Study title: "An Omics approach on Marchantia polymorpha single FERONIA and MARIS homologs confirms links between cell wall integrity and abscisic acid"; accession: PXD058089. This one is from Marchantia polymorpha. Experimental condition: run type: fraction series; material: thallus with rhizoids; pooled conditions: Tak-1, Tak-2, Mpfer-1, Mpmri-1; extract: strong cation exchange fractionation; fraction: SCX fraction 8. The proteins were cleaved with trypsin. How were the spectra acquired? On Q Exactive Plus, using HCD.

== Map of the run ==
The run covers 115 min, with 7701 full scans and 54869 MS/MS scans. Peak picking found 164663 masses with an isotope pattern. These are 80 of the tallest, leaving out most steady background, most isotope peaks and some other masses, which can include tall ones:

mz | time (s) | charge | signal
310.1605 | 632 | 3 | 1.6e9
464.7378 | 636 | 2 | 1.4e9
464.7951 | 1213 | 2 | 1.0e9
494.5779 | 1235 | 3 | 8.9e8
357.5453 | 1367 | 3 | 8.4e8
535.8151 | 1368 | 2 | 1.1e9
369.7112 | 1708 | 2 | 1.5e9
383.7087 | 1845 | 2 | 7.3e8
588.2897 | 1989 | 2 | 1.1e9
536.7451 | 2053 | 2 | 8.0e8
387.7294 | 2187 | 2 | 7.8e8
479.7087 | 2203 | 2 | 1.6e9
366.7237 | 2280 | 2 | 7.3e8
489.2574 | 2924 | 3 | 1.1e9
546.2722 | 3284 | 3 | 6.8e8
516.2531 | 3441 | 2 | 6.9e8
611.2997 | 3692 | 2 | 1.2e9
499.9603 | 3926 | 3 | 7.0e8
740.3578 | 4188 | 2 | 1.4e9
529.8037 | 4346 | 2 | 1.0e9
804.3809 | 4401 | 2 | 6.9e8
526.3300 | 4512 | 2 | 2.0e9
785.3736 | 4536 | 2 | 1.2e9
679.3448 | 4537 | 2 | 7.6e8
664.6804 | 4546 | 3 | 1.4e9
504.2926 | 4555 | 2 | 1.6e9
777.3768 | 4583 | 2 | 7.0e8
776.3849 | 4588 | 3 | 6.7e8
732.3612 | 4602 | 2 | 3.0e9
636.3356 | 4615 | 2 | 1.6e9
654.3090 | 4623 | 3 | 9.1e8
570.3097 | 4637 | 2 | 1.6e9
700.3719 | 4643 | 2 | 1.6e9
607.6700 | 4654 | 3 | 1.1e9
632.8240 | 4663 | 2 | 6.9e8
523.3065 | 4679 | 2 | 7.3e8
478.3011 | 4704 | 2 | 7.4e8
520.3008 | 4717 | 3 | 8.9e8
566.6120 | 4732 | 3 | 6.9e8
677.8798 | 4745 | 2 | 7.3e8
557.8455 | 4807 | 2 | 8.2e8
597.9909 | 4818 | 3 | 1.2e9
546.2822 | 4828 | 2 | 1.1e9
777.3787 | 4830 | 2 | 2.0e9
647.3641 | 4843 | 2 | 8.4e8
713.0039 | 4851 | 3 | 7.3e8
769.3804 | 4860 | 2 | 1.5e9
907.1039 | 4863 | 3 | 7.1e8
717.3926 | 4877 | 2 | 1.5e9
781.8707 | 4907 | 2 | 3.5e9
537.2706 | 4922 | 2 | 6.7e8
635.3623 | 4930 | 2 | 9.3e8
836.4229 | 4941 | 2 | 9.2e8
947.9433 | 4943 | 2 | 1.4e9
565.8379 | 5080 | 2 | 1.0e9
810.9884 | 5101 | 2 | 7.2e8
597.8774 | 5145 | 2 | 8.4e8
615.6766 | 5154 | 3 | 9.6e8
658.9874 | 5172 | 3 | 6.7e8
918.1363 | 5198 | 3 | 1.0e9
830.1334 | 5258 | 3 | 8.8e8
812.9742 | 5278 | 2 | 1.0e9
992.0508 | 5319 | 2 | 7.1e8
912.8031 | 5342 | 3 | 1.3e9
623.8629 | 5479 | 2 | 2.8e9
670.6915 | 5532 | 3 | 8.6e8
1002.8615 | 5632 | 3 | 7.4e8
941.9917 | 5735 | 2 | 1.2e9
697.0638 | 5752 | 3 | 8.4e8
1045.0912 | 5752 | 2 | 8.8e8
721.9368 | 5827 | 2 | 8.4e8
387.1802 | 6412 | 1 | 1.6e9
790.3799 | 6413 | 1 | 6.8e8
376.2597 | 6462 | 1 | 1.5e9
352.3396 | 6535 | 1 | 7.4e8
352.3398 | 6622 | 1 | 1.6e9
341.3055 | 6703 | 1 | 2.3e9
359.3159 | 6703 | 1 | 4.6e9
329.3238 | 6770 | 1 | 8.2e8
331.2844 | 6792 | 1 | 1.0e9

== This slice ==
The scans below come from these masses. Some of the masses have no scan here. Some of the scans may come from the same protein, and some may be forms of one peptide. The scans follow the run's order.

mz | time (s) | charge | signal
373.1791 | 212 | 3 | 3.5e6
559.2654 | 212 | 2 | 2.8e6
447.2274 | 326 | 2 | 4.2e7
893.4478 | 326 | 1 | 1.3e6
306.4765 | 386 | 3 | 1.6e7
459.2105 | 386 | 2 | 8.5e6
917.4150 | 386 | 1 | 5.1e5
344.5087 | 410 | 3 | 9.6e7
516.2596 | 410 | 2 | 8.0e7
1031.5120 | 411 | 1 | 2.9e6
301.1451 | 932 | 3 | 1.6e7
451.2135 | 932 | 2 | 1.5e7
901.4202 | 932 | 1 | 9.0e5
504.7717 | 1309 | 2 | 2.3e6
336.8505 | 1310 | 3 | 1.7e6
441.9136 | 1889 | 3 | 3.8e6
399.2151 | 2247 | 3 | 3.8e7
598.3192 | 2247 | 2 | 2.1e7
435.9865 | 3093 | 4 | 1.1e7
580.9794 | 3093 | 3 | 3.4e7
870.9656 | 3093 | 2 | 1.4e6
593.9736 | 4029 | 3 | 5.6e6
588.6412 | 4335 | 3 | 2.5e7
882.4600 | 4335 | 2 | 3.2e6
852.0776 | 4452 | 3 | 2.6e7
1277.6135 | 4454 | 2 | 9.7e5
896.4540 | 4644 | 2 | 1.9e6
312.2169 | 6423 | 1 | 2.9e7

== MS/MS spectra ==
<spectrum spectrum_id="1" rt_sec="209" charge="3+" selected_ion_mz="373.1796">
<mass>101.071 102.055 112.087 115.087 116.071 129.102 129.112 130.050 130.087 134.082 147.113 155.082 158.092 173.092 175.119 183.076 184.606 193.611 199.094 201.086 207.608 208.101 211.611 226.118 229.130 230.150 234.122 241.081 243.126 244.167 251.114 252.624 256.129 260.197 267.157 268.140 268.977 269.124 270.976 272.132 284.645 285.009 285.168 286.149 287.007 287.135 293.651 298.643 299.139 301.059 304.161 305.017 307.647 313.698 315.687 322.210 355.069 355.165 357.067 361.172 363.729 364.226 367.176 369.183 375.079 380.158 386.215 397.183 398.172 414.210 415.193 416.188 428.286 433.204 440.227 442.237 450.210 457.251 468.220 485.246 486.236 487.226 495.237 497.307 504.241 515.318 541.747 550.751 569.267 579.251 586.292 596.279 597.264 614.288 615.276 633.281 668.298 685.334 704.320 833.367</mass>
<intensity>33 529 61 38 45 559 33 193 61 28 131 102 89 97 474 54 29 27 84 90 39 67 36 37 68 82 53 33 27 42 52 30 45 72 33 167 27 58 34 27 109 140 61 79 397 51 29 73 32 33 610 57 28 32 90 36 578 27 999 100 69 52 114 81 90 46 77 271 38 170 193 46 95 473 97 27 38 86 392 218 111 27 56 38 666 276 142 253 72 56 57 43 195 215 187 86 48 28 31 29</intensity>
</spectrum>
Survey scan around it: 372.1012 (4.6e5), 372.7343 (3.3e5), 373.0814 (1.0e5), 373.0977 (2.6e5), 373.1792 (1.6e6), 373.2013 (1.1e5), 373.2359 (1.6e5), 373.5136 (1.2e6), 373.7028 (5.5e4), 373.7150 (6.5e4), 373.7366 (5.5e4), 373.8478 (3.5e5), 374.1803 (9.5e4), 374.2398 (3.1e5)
Call: QREAEAEER (99%)
Identified fragments: y4 at 504.241; y2 at 304.161; immonium E at 102.055; y1 at 175.119; y3 at 433.204; b4-17 at 468.220; b3-17 at 397.183; b4 at 485.246; b5 at 614.288; b5-17 at 597.264; y3-18 at 415.193; y5-18 at 615.276; b3 at 414.210; b2-17 at 268.140; prec-18(3+) at 367.176; internal-EA-28 at 173.092; internal-EA at 201.086; y1-17 at 158.092; y5 at 633.281; a4 at 457.251; b3-17(2+) at 199.094; y2-18 at 286.149; a3 at 386.215; b5-18(2+) at 298.643; y3-18(2+) at 208.101; immonium R-17 at 112.087; b2 at 285.168; a5 at 586.292; y8(2+) at 495.237; internal-EA-18 at 183.076; b4-18(2+) at 234.122; y2-17 at 287.135; b6-17 at 668.298; b5-18 at 596.279; b3(2+) at 207.608; immonium R at 129.112; a1 at 101.071; b2-18 at 267.157; b5-17(2+) at 299.139; y6 at 704.320; y4(2+) at 252.624; y7 at 833.367; b2-18(2+) at 134.082; b5(2+) at 307.647; b4(2+) at 243.126

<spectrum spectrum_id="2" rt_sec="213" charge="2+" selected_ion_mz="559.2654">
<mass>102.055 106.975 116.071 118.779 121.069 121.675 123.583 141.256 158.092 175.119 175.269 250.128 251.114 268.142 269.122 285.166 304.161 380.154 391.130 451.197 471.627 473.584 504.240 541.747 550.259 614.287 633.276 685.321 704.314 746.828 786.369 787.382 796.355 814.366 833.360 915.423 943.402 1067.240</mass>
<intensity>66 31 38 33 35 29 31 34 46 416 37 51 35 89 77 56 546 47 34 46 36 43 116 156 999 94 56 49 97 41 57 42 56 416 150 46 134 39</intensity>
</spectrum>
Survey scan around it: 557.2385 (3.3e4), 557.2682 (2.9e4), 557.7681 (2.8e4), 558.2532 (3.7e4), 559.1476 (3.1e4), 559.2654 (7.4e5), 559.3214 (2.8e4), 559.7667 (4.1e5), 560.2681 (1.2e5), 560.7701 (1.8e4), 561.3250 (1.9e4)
The same neutral mass as scan 1, in a different charge state and at about the same time. Recurring here: scan 1's b2, b5, y1, y2, y4, y5, y6 and y7.
Call: QREAEAEER (99%)
Identified fragments: prec-18(2+) at 550.259; y2 at 304.161; y1 at 175.119; b7 at 814.366; y7 at 833.360; b8 at 943.402; y4 at 504.240; y6 at 704.314; b5 at 614.287; b2-17 at 268.142; immonium E at 102.055; a7 at 786.369; b2 at 285.166; y5 at 633.276; b7-18 at 796.355; b6 at 685.321; y1-17 at 158.092

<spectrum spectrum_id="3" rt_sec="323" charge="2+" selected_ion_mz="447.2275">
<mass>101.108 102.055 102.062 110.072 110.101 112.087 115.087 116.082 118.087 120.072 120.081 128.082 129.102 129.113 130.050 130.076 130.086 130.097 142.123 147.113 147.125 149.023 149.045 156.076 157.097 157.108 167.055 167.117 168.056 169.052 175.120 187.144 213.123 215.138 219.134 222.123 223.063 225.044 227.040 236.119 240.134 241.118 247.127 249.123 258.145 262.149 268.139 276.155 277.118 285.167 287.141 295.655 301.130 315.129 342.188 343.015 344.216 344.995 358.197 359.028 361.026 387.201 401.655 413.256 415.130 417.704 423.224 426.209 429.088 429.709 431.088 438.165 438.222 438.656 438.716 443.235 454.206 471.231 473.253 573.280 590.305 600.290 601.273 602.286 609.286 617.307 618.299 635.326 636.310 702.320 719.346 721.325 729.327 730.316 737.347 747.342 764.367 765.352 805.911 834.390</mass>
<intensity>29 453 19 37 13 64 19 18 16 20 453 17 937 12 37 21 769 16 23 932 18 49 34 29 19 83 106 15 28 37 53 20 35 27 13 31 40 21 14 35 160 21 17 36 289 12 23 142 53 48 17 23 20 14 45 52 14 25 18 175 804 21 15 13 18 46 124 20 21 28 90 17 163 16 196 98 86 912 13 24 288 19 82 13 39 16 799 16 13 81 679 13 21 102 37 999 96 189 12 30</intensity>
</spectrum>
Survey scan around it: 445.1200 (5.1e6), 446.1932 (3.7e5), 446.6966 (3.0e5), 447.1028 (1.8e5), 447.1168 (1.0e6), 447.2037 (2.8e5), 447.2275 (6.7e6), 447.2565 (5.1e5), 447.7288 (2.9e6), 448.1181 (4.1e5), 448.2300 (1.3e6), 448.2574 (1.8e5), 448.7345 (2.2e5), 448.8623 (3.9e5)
Call: RQGEFEK (99%)
Identified fragments: b6 at 747.342; y1-18 at 129.102; y1 at 147.113; b4 at 471.231; b5 at 618.299; y1-17 at 130.086; a6 at 719.346; immonium E at 102.055; immonium F at 120.081; y2-18 at 258.145; a5 at 590.305; prec-17(2+) at 438.716; prec-18(2+) at 438.222; y2 at 276.155; y3 at 423.224; b6-17 at 730.316; a4 at 443.235; b4-17 at 454.206; b5-17 at 601.273; immonium R-17 at 112.087; internal-EF at 277.118; b2 at 285.167; b3 at 342.188; y5 at 609.286; y6 at 737.347; internal-EF-28 at 249.123; b4(2+) at 236.119; immonium K at 101.108; b2-17 at 268.139; b6-18 at 729.327; b5-18 at 600.290; internal-QGE at 315.129; a1 at 129.113

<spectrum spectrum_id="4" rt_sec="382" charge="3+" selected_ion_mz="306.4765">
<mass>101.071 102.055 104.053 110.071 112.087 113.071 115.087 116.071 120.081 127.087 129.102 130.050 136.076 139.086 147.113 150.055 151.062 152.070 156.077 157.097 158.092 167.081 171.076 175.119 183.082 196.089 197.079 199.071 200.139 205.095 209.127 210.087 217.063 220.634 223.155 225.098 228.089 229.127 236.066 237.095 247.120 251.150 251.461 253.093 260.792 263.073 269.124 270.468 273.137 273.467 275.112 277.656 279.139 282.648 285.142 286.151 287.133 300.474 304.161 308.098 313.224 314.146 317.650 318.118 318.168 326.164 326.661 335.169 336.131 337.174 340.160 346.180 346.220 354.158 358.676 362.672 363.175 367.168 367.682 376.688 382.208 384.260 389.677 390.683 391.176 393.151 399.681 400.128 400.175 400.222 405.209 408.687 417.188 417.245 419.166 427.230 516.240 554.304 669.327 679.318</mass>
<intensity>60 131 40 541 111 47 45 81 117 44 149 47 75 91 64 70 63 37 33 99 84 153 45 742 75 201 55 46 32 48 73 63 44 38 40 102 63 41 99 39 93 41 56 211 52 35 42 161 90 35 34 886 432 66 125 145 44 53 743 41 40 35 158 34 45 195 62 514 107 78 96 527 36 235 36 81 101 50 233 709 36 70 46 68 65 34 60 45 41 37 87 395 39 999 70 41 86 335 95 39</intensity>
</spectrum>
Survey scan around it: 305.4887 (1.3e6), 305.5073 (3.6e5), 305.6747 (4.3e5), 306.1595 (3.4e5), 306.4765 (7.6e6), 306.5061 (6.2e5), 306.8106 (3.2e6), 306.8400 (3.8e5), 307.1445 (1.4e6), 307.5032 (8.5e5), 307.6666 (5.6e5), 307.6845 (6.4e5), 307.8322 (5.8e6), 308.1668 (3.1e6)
Call: TM[+15.9949]DHLER (99%)
Identified fragments: y3 at 417.245; y4(2+) at 277.656; y2 at 304.161; y1 at 175.119; y6-64(2+) at 376.688; immonium H at 110.071; y5(2+) at 335.169; y6(2+) at 408.687; y4 at 554.304; internal-DH at 253.093; y5-18(2+) at 326.164; y2-18 at 286.151; immonium E at 102.055; prec-64(3+) at 285.142; immonium R-17 at 112.087; internal-DH-28 at 225.098; y5 at 669.327; y1-17 at 158.092; y3(2+) at 209.127; y6-18(2+) at 399.681; prec-18(3+) at 300.474; internal-M[+15.9949]DH at 400.128; y2-17 at 287.133; y6-17(2+) at 400.175; internal-HL at 251.150; internal-HL-28 at 223.155; immonium M at 104.053; y3-17 at 400.222

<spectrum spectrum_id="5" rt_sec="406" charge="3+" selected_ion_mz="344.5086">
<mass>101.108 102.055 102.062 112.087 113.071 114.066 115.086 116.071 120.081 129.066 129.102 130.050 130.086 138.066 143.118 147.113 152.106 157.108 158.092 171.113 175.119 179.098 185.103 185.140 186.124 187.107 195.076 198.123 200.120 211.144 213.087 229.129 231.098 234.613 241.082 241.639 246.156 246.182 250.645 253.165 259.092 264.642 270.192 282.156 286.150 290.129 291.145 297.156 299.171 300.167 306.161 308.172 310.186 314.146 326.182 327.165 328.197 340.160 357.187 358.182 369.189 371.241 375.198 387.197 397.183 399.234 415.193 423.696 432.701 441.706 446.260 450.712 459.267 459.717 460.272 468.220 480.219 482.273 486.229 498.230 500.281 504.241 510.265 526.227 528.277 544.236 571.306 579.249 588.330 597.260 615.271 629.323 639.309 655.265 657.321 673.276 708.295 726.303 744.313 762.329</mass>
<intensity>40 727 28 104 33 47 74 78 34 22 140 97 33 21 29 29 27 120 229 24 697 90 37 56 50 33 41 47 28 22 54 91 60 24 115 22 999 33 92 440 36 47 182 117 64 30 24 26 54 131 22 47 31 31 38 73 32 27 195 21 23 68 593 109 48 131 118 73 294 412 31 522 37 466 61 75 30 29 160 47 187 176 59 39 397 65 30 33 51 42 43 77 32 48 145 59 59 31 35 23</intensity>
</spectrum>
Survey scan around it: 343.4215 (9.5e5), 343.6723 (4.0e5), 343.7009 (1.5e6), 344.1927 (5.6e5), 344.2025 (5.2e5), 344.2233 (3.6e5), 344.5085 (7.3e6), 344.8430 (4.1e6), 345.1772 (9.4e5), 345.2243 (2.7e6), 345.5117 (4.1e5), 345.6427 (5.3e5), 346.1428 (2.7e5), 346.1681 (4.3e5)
Call: IREEEEAR (99%)
Identified fragments: y2 at 246.156; immonium E at 102.055; y1 at 175.119; y3 at 375.198; y7-18(2+) at 450.712; y7(2+) at 459.717; b2-17 at 253.165; b4 at 528.277; y1-17 at 158.092; y3-18 at 357.187; a4 at 500.281; b2 at 270.192; y4 at 504.241; y4-18 at 486.229; b5 at 657.321; b3 at 399.234; y1-18 at 157.108; internal-REE at 415.193; internal-EE-18 at 241.082; immonium R-17 at 112.087; y2-17 at 229.129; y3-18(2+) at 179.098; a5 at 629.323; a3 at 371.241; internal-REEE at 544.236; internal-RE at 286.150; internal-EE-28 at 231.098; b4-18 at 510.265; internal-REE-18 at 397.183; b4(2+) at 264.642; y5-18 at 615.271; internal-EE at 259.092; y6-18 at 744.313; b5-18 at 639.309; b3(2+) at 200.120; y6 at 762.329

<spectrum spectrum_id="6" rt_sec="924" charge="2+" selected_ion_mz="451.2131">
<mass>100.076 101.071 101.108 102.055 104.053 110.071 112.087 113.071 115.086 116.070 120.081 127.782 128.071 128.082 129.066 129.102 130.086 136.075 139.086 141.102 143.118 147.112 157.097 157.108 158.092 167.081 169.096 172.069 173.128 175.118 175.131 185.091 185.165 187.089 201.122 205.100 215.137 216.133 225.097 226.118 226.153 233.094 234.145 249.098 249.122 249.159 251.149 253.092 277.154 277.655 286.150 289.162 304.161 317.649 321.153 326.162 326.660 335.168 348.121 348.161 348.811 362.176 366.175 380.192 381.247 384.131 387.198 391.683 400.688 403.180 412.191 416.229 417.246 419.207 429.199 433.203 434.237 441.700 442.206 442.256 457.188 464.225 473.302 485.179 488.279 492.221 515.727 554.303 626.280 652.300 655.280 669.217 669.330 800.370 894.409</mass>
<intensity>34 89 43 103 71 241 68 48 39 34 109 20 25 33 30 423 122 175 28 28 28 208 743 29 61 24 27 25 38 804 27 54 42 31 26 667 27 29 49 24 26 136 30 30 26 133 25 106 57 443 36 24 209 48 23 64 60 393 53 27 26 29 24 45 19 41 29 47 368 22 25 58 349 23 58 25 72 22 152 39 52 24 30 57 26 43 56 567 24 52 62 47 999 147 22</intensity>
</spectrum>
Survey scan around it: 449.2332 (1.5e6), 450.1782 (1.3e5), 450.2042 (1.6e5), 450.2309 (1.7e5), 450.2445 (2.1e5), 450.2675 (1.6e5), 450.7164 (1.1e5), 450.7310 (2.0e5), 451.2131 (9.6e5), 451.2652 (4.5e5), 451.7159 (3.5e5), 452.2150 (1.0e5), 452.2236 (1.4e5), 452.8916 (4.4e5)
Compared with scan 4, this peptide measures about 16.00 Da lighter. The peaks in common include scan 4's y1, y2, y3, y4, y4(2+), y5 and y5(2+). Shifted by that mass, divided by the ion's charge: scan 4's y6(2+) to 400.688.
Call: TMDHLER (99%)
Identified fragments: y5 at 669.330; y1 at 175.118; a2 at 205.100; y4 at 554.303; y4(2+) at 277.655; y5(2+) at 335.168; y6(2+) at 400.688; y3 at 417.246; immonium H at 110.071; y2 at 304.161; prec-18(2+) at 442.206; y6 at 800.370; b2 at 233.094; internal-DH at 253.092; immonium E at 102.055; immonium M at 104.053; immonium R-17 at 112.087; y5-18(2+) at 326.162; y1-17 at 158.092; b4 at 485.179; b3 at 348.121; a4 at 457.188; y5-17 at 652.300; internal-DH-28 at 225.097; y6-18(2+) at 391.683; internal-HLE at 380.192; internal-MDH at 384.131; y2-18 at 286.150; y1-18 at 157.108; internal-HL at 251.149; internal-DHL at 366.175

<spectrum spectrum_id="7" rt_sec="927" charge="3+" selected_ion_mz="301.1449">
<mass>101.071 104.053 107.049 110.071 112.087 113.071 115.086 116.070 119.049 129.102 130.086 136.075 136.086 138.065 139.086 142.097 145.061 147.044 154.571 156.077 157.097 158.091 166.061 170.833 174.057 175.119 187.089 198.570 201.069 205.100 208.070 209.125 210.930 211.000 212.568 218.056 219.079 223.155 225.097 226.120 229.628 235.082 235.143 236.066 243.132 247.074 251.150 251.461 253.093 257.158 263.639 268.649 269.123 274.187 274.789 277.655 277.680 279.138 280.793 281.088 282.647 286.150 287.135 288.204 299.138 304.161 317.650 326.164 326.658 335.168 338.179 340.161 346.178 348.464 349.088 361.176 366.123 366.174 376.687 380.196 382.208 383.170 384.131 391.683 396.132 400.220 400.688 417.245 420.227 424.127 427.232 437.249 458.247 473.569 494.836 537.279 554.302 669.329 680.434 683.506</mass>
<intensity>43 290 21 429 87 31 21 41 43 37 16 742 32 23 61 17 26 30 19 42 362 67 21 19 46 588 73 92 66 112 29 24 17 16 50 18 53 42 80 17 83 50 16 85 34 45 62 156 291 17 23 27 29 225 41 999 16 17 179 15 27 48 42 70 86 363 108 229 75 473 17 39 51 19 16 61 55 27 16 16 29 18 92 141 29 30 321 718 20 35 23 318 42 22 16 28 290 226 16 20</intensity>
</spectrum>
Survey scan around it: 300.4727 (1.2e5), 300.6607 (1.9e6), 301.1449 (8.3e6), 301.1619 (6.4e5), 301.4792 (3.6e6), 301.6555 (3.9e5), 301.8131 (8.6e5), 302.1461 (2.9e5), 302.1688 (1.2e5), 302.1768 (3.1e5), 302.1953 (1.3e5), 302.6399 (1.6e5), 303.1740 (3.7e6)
The same neutral mass as scan 6, in a different charge state and at about the same time. Shared peaks include that scan's y1, y2, y3, y4, y4(2+), y5, y5(2+) and y6(2+).
Call: TMDHLER (99%)
Identified fragments: y4(2+) at 277.655; y3 at 417.245; y1 at 175.119; y5(2+) at 335.168; immonium H at 110.071; y2 at 304.161; y6(2+) at 400.688; internal-DH at 253.093; immonium M at 104.053; y4 at 554.302; y5-18(2+) at 326.164; y5 at 669.329; y6-18(2+) at 391.683; a2 at 205.100; internal-MDH at 384.131; immonium R-17 at 112.087; internal-DH-28 at 225.097; y5-17(2+) at 326.658; y1-17 at 158.091; internal-HL at 251.150; internal-MD-28 at 219.079; y2-18 at 286.150; internal-MD at 247.074; internal-HL-28 at 223.155; y2-17 at 287.135; internal-LE at 243.132; y3-17 at 400.220; y4-17 at 537.279; internal-DHL at 366.174; y4-18(2+) at 268.649; y3(2+) at 209.125

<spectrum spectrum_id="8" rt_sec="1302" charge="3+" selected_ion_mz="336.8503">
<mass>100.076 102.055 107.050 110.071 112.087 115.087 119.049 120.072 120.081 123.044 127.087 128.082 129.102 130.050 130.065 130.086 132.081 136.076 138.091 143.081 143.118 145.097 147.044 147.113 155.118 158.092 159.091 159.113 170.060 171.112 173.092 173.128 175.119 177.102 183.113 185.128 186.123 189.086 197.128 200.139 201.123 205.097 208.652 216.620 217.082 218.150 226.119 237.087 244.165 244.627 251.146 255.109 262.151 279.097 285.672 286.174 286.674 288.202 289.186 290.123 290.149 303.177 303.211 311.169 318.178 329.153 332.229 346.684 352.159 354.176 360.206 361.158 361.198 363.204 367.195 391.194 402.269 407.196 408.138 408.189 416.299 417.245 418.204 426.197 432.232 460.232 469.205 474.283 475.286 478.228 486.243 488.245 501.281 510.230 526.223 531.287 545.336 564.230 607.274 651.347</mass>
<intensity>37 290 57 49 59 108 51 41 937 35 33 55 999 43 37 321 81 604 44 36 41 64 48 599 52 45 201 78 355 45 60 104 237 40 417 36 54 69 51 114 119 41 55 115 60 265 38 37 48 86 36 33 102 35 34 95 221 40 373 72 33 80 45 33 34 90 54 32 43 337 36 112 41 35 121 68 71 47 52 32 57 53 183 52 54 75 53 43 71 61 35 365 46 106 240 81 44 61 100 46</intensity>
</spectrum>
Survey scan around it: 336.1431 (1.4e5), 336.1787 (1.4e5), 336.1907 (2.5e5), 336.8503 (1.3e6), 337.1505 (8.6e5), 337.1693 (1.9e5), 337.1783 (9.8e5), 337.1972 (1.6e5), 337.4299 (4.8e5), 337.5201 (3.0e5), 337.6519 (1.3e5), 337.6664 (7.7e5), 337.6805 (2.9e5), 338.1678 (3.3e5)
Call: AKYDEIAAK (99%)
Identified fragments: y1-18 at 129.102; immonium Y at 136.076; y1 at 147.113; b2-17 at 183.113; y3 at 289.186; y1-17 at 130.086; immonium E at 102.055; y2 at 218.150; y2-17 at 201.123; b2 at 200.139; b5 at 607.274; y4 at 402.269; y3(2+) at 145.097; b4 at 478.228; internal-YDE at 408.138; b3 at 363.204

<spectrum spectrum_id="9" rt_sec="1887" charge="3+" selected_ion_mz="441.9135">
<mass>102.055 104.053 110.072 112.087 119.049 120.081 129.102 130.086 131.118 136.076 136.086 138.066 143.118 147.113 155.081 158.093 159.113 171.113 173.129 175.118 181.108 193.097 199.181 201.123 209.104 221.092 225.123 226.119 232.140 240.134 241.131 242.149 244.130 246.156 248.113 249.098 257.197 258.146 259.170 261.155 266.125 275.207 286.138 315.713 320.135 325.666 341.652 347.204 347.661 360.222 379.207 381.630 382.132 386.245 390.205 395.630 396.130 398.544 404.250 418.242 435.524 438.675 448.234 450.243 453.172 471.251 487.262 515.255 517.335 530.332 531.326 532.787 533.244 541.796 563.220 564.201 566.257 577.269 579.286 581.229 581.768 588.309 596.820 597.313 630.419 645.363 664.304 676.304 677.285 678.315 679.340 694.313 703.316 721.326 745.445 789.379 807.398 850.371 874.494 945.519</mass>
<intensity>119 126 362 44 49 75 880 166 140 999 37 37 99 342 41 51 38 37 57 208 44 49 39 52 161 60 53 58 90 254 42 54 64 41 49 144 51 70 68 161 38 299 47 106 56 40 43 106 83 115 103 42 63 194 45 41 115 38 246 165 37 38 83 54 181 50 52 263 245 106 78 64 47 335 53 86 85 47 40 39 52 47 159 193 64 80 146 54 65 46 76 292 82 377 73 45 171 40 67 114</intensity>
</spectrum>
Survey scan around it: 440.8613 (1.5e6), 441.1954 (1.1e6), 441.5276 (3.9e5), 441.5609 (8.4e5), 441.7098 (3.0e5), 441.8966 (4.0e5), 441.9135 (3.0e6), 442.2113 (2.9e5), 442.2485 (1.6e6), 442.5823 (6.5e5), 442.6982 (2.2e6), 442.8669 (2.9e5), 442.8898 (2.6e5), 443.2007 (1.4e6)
Call: IQHAEDLIEKK (99%)
Identified fragments: y1-18 at 129.102; immonium H at 110.072; y1 at 147.113; y9(2+) at 541.796; y2 at 275.207; b6 at 694.313; y3 at 404.250; y4 at 517.335; y10-17(2+) at 597.313; internal-HAED at 453.172; b7 at 807.398; y1-17 at 130.086; y10-18(2+) at 596.820; immonium E at 102.055; y8 at 945.519; y5(2+) at 315.713; b3 at 379.207; b6(2+) at 347.661; y6 at 745.445; y4(2+) at 259.170; y7 at 874.494; b6-17 at 677.285; y5 at 630.419; y9-18(2+) at 532.787; b6-18 at 676.304; b2 at 242.149; b4 at 450.243; b2-17 at 225.123; y2-18 at 257.197; b7-18 at 789.379; b5 at 579.286

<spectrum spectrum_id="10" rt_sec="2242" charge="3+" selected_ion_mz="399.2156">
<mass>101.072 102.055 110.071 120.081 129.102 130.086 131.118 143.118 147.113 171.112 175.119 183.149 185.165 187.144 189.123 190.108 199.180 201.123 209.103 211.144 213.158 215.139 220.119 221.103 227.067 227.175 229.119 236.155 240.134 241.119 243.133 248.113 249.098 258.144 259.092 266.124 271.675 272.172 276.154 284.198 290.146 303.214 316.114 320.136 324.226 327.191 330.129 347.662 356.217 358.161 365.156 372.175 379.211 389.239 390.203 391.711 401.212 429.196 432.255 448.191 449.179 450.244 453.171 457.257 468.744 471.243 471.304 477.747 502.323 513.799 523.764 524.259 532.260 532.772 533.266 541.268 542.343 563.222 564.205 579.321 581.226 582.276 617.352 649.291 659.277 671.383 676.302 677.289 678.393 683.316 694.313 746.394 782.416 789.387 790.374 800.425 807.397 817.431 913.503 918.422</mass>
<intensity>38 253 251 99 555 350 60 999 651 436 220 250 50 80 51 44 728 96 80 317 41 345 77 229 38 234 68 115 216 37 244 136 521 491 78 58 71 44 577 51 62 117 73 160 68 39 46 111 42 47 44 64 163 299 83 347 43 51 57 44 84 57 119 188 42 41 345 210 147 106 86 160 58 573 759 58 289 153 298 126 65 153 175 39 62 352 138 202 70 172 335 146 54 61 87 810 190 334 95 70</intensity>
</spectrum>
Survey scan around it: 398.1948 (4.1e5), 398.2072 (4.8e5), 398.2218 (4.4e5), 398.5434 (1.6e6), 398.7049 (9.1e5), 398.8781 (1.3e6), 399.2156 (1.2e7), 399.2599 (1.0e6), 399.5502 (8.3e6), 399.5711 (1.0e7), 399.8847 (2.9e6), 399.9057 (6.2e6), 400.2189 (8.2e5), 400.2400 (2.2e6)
Compared with scan 9, this peptide measures about 128.09 Da lighter. Recurring here: scan 9's b3, b4, b6, b6(2+), b7 and y1. Shifted by that mass: that scan's y3 to 276.154 (y2 here), y4 to 389.239 (y3 here), y5 to 502.323 (y4 here), y6 to 617.352 (y5 here), y7 to 746.394 (y6 here).
Call: IQHAEDLIEK (99%)
Identified fragments: y9-17(2+) at 533.266; y1 at 147.113; y2 at 276.154; y9-18(2+) at 532.772; y1-18 at 129.102; y2-18 at 258.144; y1-17 at 130.086; b6 at 694.313; y7 at 817.431; y3 at 389.239; immonium E at 102.055; immonium H at 110.071; y8(2+) at 477.747; b6-17 at 677.289; b7 at 807.397; y5 at 617.352; b3 at 379.211; y4 at 502.323; y6 at 746.394; b6-18 at 676.302; internal-HAED at 453.171; b6(2+) at 347.662; b7-17 at 790.374; internal-AED at 316.114; b5(2+) at 290.146; b7-18 at 789.387; b4 at 450.244; internal-AEDL at 429.196; internal-EDL at 358.161; b3(2+) at 190.108; internal-LIE at 356.217; y8-18(2+) at 468.744; internal-EDLI at 471.243; immonium Q at 101.072
Probable second peptide in the scan: AVLIEEAPAKR [z=3] - b2 at 171.112; y1 at 175.119; b3 at 284.198; y2 at 303.214; y4 at 471.304; y5 at 542.343; y6 at 671.383; y7 at 800.425; y8 at 913.503

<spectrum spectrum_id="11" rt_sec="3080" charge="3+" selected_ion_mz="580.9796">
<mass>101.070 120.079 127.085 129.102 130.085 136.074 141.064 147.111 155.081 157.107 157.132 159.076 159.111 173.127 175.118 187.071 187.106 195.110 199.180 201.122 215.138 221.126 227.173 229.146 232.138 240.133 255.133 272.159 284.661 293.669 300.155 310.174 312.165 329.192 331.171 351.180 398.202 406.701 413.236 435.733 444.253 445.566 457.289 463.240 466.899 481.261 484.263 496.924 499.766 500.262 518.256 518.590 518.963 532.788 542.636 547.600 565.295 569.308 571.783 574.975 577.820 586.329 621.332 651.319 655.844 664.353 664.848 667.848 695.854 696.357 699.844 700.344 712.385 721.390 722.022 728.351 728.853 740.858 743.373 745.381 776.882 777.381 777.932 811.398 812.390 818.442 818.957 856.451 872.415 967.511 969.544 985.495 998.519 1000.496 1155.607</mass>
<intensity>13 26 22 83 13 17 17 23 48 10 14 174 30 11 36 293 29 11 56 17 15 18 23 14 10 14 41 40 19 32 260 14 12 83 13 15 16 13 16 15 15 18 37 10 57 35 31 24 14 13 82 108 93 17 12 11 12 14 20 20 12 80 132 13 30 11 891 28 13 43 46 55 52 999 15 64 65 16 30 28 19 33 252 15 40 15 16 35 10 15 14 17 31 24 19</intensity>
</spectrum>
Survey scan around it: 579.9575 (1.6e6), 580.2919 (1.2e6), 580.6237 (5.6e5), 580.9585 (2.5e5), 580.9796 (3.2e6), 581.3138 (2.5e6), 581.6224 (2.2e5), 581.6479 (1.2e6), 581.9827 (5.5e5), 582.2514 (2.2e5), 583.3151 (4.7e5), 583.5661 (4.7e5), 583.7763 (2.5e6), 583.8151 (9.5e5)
Call: DALLSSRPSLDEKPGR (99%)
Identified fragments: y13(2+) at 721.390; y12(2+) at 664.848; b2 at 187.071; b3 at 300.155; y14(2+) at 777.932; a2 at 159.076; y11(2+) at 621.332; y3 at 329.192; y5 at 586.329; internal-LL-28 at 199.180; y13-18(2+) at 712.385; internal-PG at 155.081; a3 at 272.159; y4 at 457.289; y1 at 175.118; y13(3+) at 481.261; y5(2+) at 293.669; y9 at 998.519; y12-18(2+) at 655.844; internal-LL at 227.173; internal-PG-28 at 127.085; prec-18(3+) at 574.975; b11 at 1155.607; y5-18(2+) at 284.661; internal-LS at 201.122; b4 at 413.236; internal-LSSR at 444.253; y6(2+) at 351.180; y9(2+) at 499.766; y5-17 at 569.308; y4(2+) at 229.146; internal-SSR at 331.171; y3-17 at 312.165; y15(3+) at 542.636; y10(2+) at 577.820; internal-LS-28 at 173.127; y2 at 232.138; y1-18 at 157.107

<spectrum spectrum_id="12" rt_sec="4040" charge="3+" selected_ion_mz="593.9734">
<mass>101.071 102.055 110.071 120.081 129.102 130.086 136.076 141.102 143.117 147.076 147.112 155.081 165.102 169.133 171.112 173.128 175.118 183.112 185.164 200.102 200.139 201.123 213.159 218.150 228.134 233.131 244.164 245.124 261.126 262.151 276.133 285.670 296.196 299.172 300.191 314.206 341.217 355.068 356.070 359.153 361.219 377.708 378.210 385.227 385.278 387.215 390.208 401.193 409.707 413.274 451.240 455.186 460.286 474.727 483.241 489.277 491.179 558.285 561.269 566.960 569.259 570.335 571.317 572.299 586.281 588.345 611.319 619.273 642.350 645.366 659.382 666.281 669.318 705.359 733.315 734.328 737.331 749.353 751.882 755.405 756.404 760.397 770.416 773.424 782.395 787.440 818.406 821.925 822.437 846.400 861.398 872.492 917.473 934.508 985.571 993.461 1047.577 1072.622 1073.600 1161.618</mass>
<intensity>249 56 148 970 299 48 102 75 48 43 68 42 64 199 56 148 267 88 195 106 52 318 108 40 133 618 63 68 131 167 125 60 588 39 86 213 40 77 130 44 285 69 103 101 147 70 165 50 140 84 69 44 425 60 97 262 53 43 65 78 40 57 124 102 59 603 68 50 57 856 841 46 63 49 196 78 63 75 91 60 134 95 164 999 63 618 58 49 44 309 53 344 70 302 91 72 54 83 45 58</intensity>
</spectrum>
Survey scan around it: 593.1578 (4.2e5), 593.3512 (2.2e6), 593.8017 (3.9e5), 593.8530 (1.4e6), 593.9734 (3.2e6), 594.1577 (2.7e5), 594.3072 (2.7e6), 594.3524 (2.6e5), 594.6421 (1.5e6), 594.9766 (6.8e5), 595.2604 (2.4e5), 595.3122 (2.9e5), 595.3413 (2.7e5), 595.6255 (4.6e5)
Call: M[+15.9949]IDDKNIFQAQVVSR (99%)
Identified fragments: immonium F at 120.081; y11(2+) at 645.366; y6 at 659.382; a2 at 233.131; y7 at 787.440; y5 at 588.345; y4 at 460.286; b7 at 846.400; y8 at 934.508; y3 at 361.219; y1 at 175.118; immonium Q at 101.071; b6 at 733.315; y2 at 262.151; y7-17 at 770.416; internal-NI at 228.134; b2 at 261.126; internal-FQ at 276.133; y5-17 at 571.317; internal-QA at 200.102; y13(2+) at 760.397; y13-17(2+) at 751.882; b8 at 993.461; y8-17 at 917.473; y2-17 at 245.124; b9(2+) at 561.269; b6-64 at 669.318; y5-18(2+) at 285.670; a7 at 818.406; y5-18 at 570.335; y6-17 at 642.350; b4 at 491.179; internal-NI-28 at 200.139; b5 at 619.273; internal-DDK at 359.153; internal-AQV at 299.172

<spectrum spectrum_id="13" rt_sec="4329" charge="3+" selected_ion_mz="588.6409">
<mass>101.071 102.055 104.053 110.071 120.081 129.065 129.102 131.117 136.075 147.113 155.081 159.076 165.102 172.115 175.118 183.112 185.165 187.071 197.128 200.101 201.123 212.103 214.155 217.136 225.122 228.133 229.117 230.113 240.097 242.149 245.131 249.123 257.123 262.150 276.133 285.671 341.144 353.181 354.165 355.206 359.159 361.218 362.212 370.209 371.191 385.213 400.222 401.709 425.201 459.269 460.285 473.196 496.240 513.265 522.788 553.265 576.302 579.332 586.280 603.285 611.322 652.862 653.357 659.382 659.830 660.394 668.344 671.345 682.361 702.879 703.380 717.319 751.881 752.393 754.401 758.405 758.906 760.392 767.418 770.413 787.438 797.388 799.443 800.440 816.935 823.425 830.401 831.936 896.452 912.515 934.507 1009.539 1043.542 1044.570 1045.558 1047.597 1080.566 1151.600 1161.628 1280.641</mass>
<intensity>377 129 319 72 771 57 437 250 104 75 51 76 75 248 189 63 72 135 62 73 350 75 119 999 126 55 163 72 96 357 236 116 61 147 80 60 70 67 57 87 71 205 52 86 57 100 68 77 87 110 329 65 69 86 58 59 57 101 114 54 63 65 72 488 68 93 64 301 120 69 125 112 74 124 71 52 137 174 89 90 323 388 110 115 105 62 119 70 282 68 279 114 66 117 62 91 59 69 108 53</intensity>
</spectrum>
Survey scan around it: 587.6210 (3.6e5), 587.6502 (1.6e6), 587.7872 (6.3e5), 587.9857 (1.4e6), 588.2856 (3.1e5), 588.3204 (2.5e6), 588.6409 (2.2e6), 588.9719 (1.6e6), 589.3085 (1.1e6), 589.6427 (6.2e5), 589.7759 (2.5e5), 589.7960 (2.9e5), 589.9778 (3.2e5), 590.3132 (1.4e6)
Relative to scan 12, the neutral mass is about 16.00 Da lighter. Recurring here: that scan's y1, y2, y3, y4, y6, y7, y8 and y13(2+). Shifted by that mass, divided by the ion's charge: that scan's b2 to 245.131, b6 to 717.319, b7 to 830.401, b9(2+) to 553.265.
Call: MIDDKNIFQAQVVSR (99%)
Identified fragments: a2 at 217.136; immonium F at 120.081; y6 at 659.382; immonium Q at 101.071; y4 at 460.285; y7 at 787.438; immonium M at 104.053; y8 at 934.507; b2 at 245.131; y3 at 361.218; y1 at 175.118; y13(2+) at 760.392; y2 at 262.150; b7 at 830.401; b6 at 717.319; y10 at 1161.628; y14(2+) at 816.935; y7-18(2+) at 385.213; y9 at 1047.597; y7-17 at 770.413; b13(2+) at 751.881; b6(2+) at 359.159; y12(2+) at 702.879; internal-DDKN at 473.196; y5-18(2+) at 285.671; b9(2+) at 553.265
Probable second peptide in the scan: IQQLEAALVDAQQHAK [z=3] - y1 at 147.113; b2 at 242.149; y3 at 355.206; b3 at 370.209; y5 at 611.322; y6 at 682.361; b7 at 754.401; y7 at 797.388; y8 at 896.452; y9 at 1009.539

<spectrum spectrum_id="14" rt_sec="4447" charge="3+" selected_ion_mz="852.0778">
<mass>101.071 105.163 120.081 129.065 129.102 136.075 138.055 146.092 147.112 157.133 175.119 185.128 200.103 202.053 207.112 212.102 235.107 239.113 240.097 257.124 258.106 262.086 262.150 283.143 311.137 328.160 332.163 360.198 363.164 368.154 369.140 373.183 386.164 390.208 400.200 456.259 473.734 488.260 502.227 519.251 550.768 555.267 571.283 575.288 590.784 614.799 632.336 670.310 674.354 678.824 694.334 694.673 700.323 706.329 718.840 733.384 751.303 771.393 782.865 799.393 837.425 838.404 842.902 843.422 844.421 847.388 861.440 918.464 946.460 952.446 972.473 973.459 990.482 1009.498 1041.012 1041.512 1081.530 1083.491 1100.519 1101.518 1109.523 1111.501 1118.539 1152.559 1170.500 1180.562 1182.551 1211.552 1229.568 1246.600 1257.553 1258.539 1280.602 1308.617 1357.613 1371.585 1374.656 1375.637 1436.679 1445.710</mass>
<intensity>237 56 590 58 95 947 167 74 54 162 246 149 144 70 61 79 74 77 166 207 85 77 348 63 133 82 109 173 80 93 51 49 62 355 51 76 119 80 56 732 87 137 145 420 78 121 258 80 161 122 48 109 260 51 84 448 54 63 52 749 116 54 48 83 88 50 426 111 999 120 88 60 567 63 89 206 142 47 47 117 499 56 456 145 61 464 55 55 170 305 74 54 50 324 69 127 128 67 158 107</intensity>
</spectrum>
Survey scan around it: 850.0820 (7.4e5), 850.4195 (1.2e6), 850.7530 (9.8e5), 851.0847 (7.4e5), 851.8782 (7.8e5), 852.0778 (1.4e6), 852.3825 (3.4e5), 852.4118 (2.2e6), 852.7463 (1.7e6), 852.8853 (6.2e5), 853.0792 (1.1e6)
Call: RLADDEVFYAQQQEQTIEQSR (99%)
Identified fragments: b8 at 946.460; immonium Y at 136.075; b7 at 799.393; y4 at 519.251; immonium F at 120.081; y8 at 990.482; b9 at 1109.523; b10 at 1180.562; y9 at 1118.539; y6 at 733.384; y7 at 861.440; y3 at 390.208; y2 at 262.150; b11 at 1308.617; y10 at 1246.600; b6 at 700.323; y5 at 632.336; y1 at 175.119; immonium Q at 101.071; internal-QQ at 257.124; y10-17 at 1229.568; internal-QE-18 at 240.097; internal-LA-28 at 157.133; b12 at 1436.679; internal-LA at 185.128; b5 at 571.283; a10 at 1152.559; internal-AQ at 200.103; a9 at 1081.530; b9(2+) at 555.267; internal-FY at 311.137; y11 at 1374.656; y11-18(2+) at 678.824; y10-18(2+) at 614.799; b8(2+) at 473.734; y9-17 at 1101.518; a8 at 918.464; internal-QQE-18 at 368.154; y7-17 at 844.421; y8-18 at 972.473; y9-18(2+) at 550.768; internal-QE at 258.106; b12(2+) at 718.840; y7-18 at 843.422; internal-AQQ at 328.160; internal-YAQ at 363.164; b10(2+) at 590.784; b4 at 456.259; internal-YA at 235.107; a7 at 771.393; internal-FY-28 at 283.143; internal-QQE at 386.164; internal-YA-28 at 207.112; y8-17 at 973.459; y4-17 at 502.227; b13(2+) at 782.865; b7(2+) at 400.200; b14(2+) at 847.388; y3-17 at 373.183

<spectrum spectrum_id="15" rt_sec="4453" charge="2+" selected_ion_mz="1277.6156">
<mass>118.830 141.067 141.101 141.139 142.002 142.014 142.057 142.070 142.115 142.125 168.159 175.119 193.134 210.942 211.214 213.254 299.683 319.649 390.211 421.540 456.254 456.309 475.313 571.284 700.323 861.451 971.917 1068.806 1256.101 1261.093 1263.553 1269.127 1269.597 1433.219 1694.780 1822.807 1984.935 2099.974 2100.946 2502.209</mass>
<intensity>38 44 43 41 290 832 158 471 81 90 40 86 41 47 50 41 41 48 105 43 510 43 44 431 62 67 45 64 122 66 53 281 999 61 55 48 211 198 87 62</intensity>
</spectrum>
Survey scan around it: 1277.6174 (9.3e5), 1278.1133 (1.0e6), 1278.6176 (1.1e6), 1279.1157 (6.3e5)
Same neutral mass as scan 14, at another charge and at about the same time. Shared peaks include that scan's b4, b5, b6, y1, y3 and y7.
Call: RLADDEVFYAQQQEQTIEQSR (90%)
Identified fragments: b4 at 456.254; b5 at 571.284; y3 at 390.211; y1 at 175.119; y7 at 861.451; b6 at 700.323

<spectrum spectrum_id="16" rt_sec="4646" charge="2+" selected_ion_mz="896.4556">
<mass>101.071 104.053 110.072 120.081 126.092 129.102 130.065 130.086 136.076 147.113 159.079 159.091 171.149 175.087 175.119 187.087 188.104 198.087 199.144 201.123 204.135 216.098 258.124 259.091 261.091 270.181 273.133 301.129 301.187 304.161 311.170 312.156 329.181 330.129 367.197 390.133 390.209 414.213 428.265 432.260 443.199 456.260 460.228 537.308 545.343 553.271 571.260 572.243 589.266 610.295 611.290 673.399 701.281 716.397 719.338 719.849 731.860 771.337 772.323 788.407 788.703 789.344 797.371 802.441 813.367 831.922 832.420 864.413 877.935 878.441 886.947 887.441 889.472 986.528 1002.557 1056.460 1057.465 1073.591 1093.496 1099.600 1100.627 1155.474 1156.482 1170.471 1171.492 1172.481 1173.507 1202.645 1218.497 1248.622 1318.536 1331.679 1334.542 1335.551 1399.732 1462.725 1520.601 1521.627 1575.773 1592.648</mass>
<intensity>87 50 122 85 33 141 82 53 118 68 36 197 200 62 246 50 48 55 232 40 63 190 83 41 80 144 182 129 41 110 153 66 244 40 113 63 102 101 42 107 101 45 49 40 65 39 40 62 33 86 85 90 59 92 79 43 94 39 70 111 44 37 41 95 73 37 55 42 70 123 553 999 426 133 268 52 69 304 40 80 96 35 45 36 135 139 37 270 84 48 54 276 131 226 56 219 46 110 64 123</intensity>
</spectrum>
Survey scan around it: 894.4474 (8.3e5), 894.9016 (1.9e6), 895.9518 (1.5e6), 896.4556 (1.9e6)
Call: QSLMEEALSEQIKER selected as M+1 (99%)
Identified fragments: prec-17(2+) at 887.441; prec-18(2+) at 886.947; y7 at 889.472; y9 at 1073.591; y11 at 1331.679; y10 at 1202.645; y8 at 1002.557; y1 at 175.119; b3 at 329.181; y12 at 1462.725; b2 at 216.098; b3-18 at 311.170; y13(2+) at 788.407; y2 at 304.161; y3 at 432.260; b4-17 at 443.199; y6 at 802.441; y12(2+) at 731.860; y5 at 673.399; a1 at 101.071; internal-ME at 261.091; b7-17 at 772.323; b3-17 at 312.156; y4 at 545.343; internal-MEE at 390.133; b5-17 at 572.243; b6-17 at 701.281; b2-18 at 198.087; y14(2+) isotope at 832.420; immonium M at 104.053; b4 at 460.228; a2 at 188.104; a3 at 301.187; internal-EE at 259.091; internal-SL at 201.123; internal-EEA at 330.129; b5-18 at 571.260; y9(2+) at 537.308; b7-18 at 771.337; y14(2+) at 831.922; b7 at 789.344; b5 at 589.266

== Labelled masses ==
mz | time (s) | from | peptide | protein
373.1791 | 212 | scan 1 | QREAEAEER | Eukaryotic translation initiation factor 3 subunit A (A0AAF6B5K3)
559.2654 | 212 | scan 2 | QREAEAEER | Eukaryotic translation initiation factor 3 subunit A (A0AAF6B5K3)
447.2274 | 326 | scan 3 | RQGEFEK | Eukaryotic translation initiation factor 3 subunit A (A0AAF6B5K3)
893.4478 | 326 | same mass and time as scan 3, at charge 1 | RQGEFEK | Eukaryotic translation initiation factor 3 subunit A (A0AAF6B5K3)
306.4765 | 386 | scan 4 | TM[+15.9949]DHLER | Eukaryotic translation initiation factor 3 subunit A (A0AAF6B5K3)
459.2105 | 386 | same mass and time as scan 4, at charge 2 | TM[+15.9949]DHLER | Eukaryotic translation initiation factor 3 subunit A (A0AAF6B5K3)
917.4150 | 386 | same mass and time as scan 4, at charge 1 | TM[+15.9949]DHLER | Eukaryotic translation initiation factor 3 subunit A (A0AAF6B5K3)
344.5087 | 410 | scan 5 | IREEEEAR | Eukaryotic translation initiation factor 3 subunit A (A0AAF6B5K3)
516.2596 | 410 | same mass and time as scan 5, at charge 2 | IREEEEAR | Eukaryotic translation initiation factor 3 subunit A (A0AAF6B5K3)
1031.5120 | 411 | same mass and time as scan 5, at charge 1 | IREEEEAR | Eukaryotic translation initiation factor 3 subunit A (A0AAF6B5K3)
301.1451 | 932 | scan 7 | TMDHLER | Eukaryotic translation initiation factor 3 subunit A (A0AAF6B5K3)
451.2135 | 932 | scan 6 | TMDHLER | Eukaryotic translation initiation factor 3 subunit A (A0AAF6B5K3)
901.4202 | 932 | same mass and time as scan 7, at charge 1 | TMDHLER | Eukaryotic translation initiation factor 3 subunit A (A0AAF6B5K3)
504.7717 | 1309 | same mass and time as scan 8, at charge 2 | AKYDEIAAK | Eukaryotic translation initiation factor 3 subunit A (A0AAF6B5K3)
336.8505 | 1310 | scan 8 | AKYDEIAAK | Eukaryotic translation initiation factor 3 subunit A (A0AAF6B5K3)
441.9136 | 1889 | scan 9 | IQHAEDLIEKK | Eukaryotic translation initiation factor 3 subunit A (A0AAF6B5K3)
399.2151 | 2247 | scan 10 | IQHAEDLIEK | Eukaryotic translation initiation factor 3 subunit A (A0AAF6B5K3)
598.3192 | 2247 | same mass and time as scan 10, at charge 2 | IQHAEDLIEK | Eukaryotic translation initiation factor 3 subunit A (A0AAF6B5K3)
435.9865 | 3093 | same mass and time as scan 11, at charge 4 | DALLSSRPSLDEKPGR | Eukaryotic translation initiation factor 3 subunit A (A0AAF6B5K3)
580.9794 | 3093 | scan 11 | DALLSSRPSLDEKPGR | Eukaryotic translation initiation factor 3 subunit A (A0AAF6B5K3)
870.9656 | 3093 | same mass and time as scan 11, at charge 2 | DALLSSRPSLDEKPGR | Eukaryotic translation initiation factor 3 subunit A (A0AAF6B5K3)
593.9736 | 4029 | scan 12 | M[+15.9949]IDDKNIFQAQVVSR | Eukaryotic translation initiation factor 3 subunit A (A0AAF6B5K3)
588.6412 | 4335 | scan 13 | MIDDKNIFQAQVVSR | Eukaryotic translation initiation factor 3 subunit A (A0AAF6B5K3)
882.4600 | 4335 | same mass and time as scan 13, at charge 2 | MIDDKNIFQAQVVSR | Eukaryotic translation initiation factor 3 subunit A (A0AAF6B5K3)
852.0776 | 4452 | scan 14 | RLADDEVFYAQQQEQTIEQSR | Eukaryotic translation initiation factor 3 subunit A (A0AAF6B5K3)
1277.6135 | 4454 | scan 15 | RLADDEVFYAQQQEQTIEQSR | Eukaryotic translation initiation factor 3 subunit A (A0AAF6B5K3)
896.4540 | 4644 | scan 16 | QSLMEEALSEQIKER selected as M+1 | Eukaryotic translation initiation factor 3 subunit A (A0AAF6B5K3)
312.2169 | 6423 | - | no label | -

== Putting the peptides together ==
- Scans 1, 2, 3, 4, 5, 6, 7, 8, 9, 10, 11, 12, 13, 14, 15 and 16: 11 peptides of Eukaryotic translation initiation factor 3 subunit A (Mp_4g02610, A0AAF6B5K3). These scans cover residues 663-677, 690-696, 713-744, 749-770, 810-817, 834-842, 845-853 and 859-874 of its 1094 residues.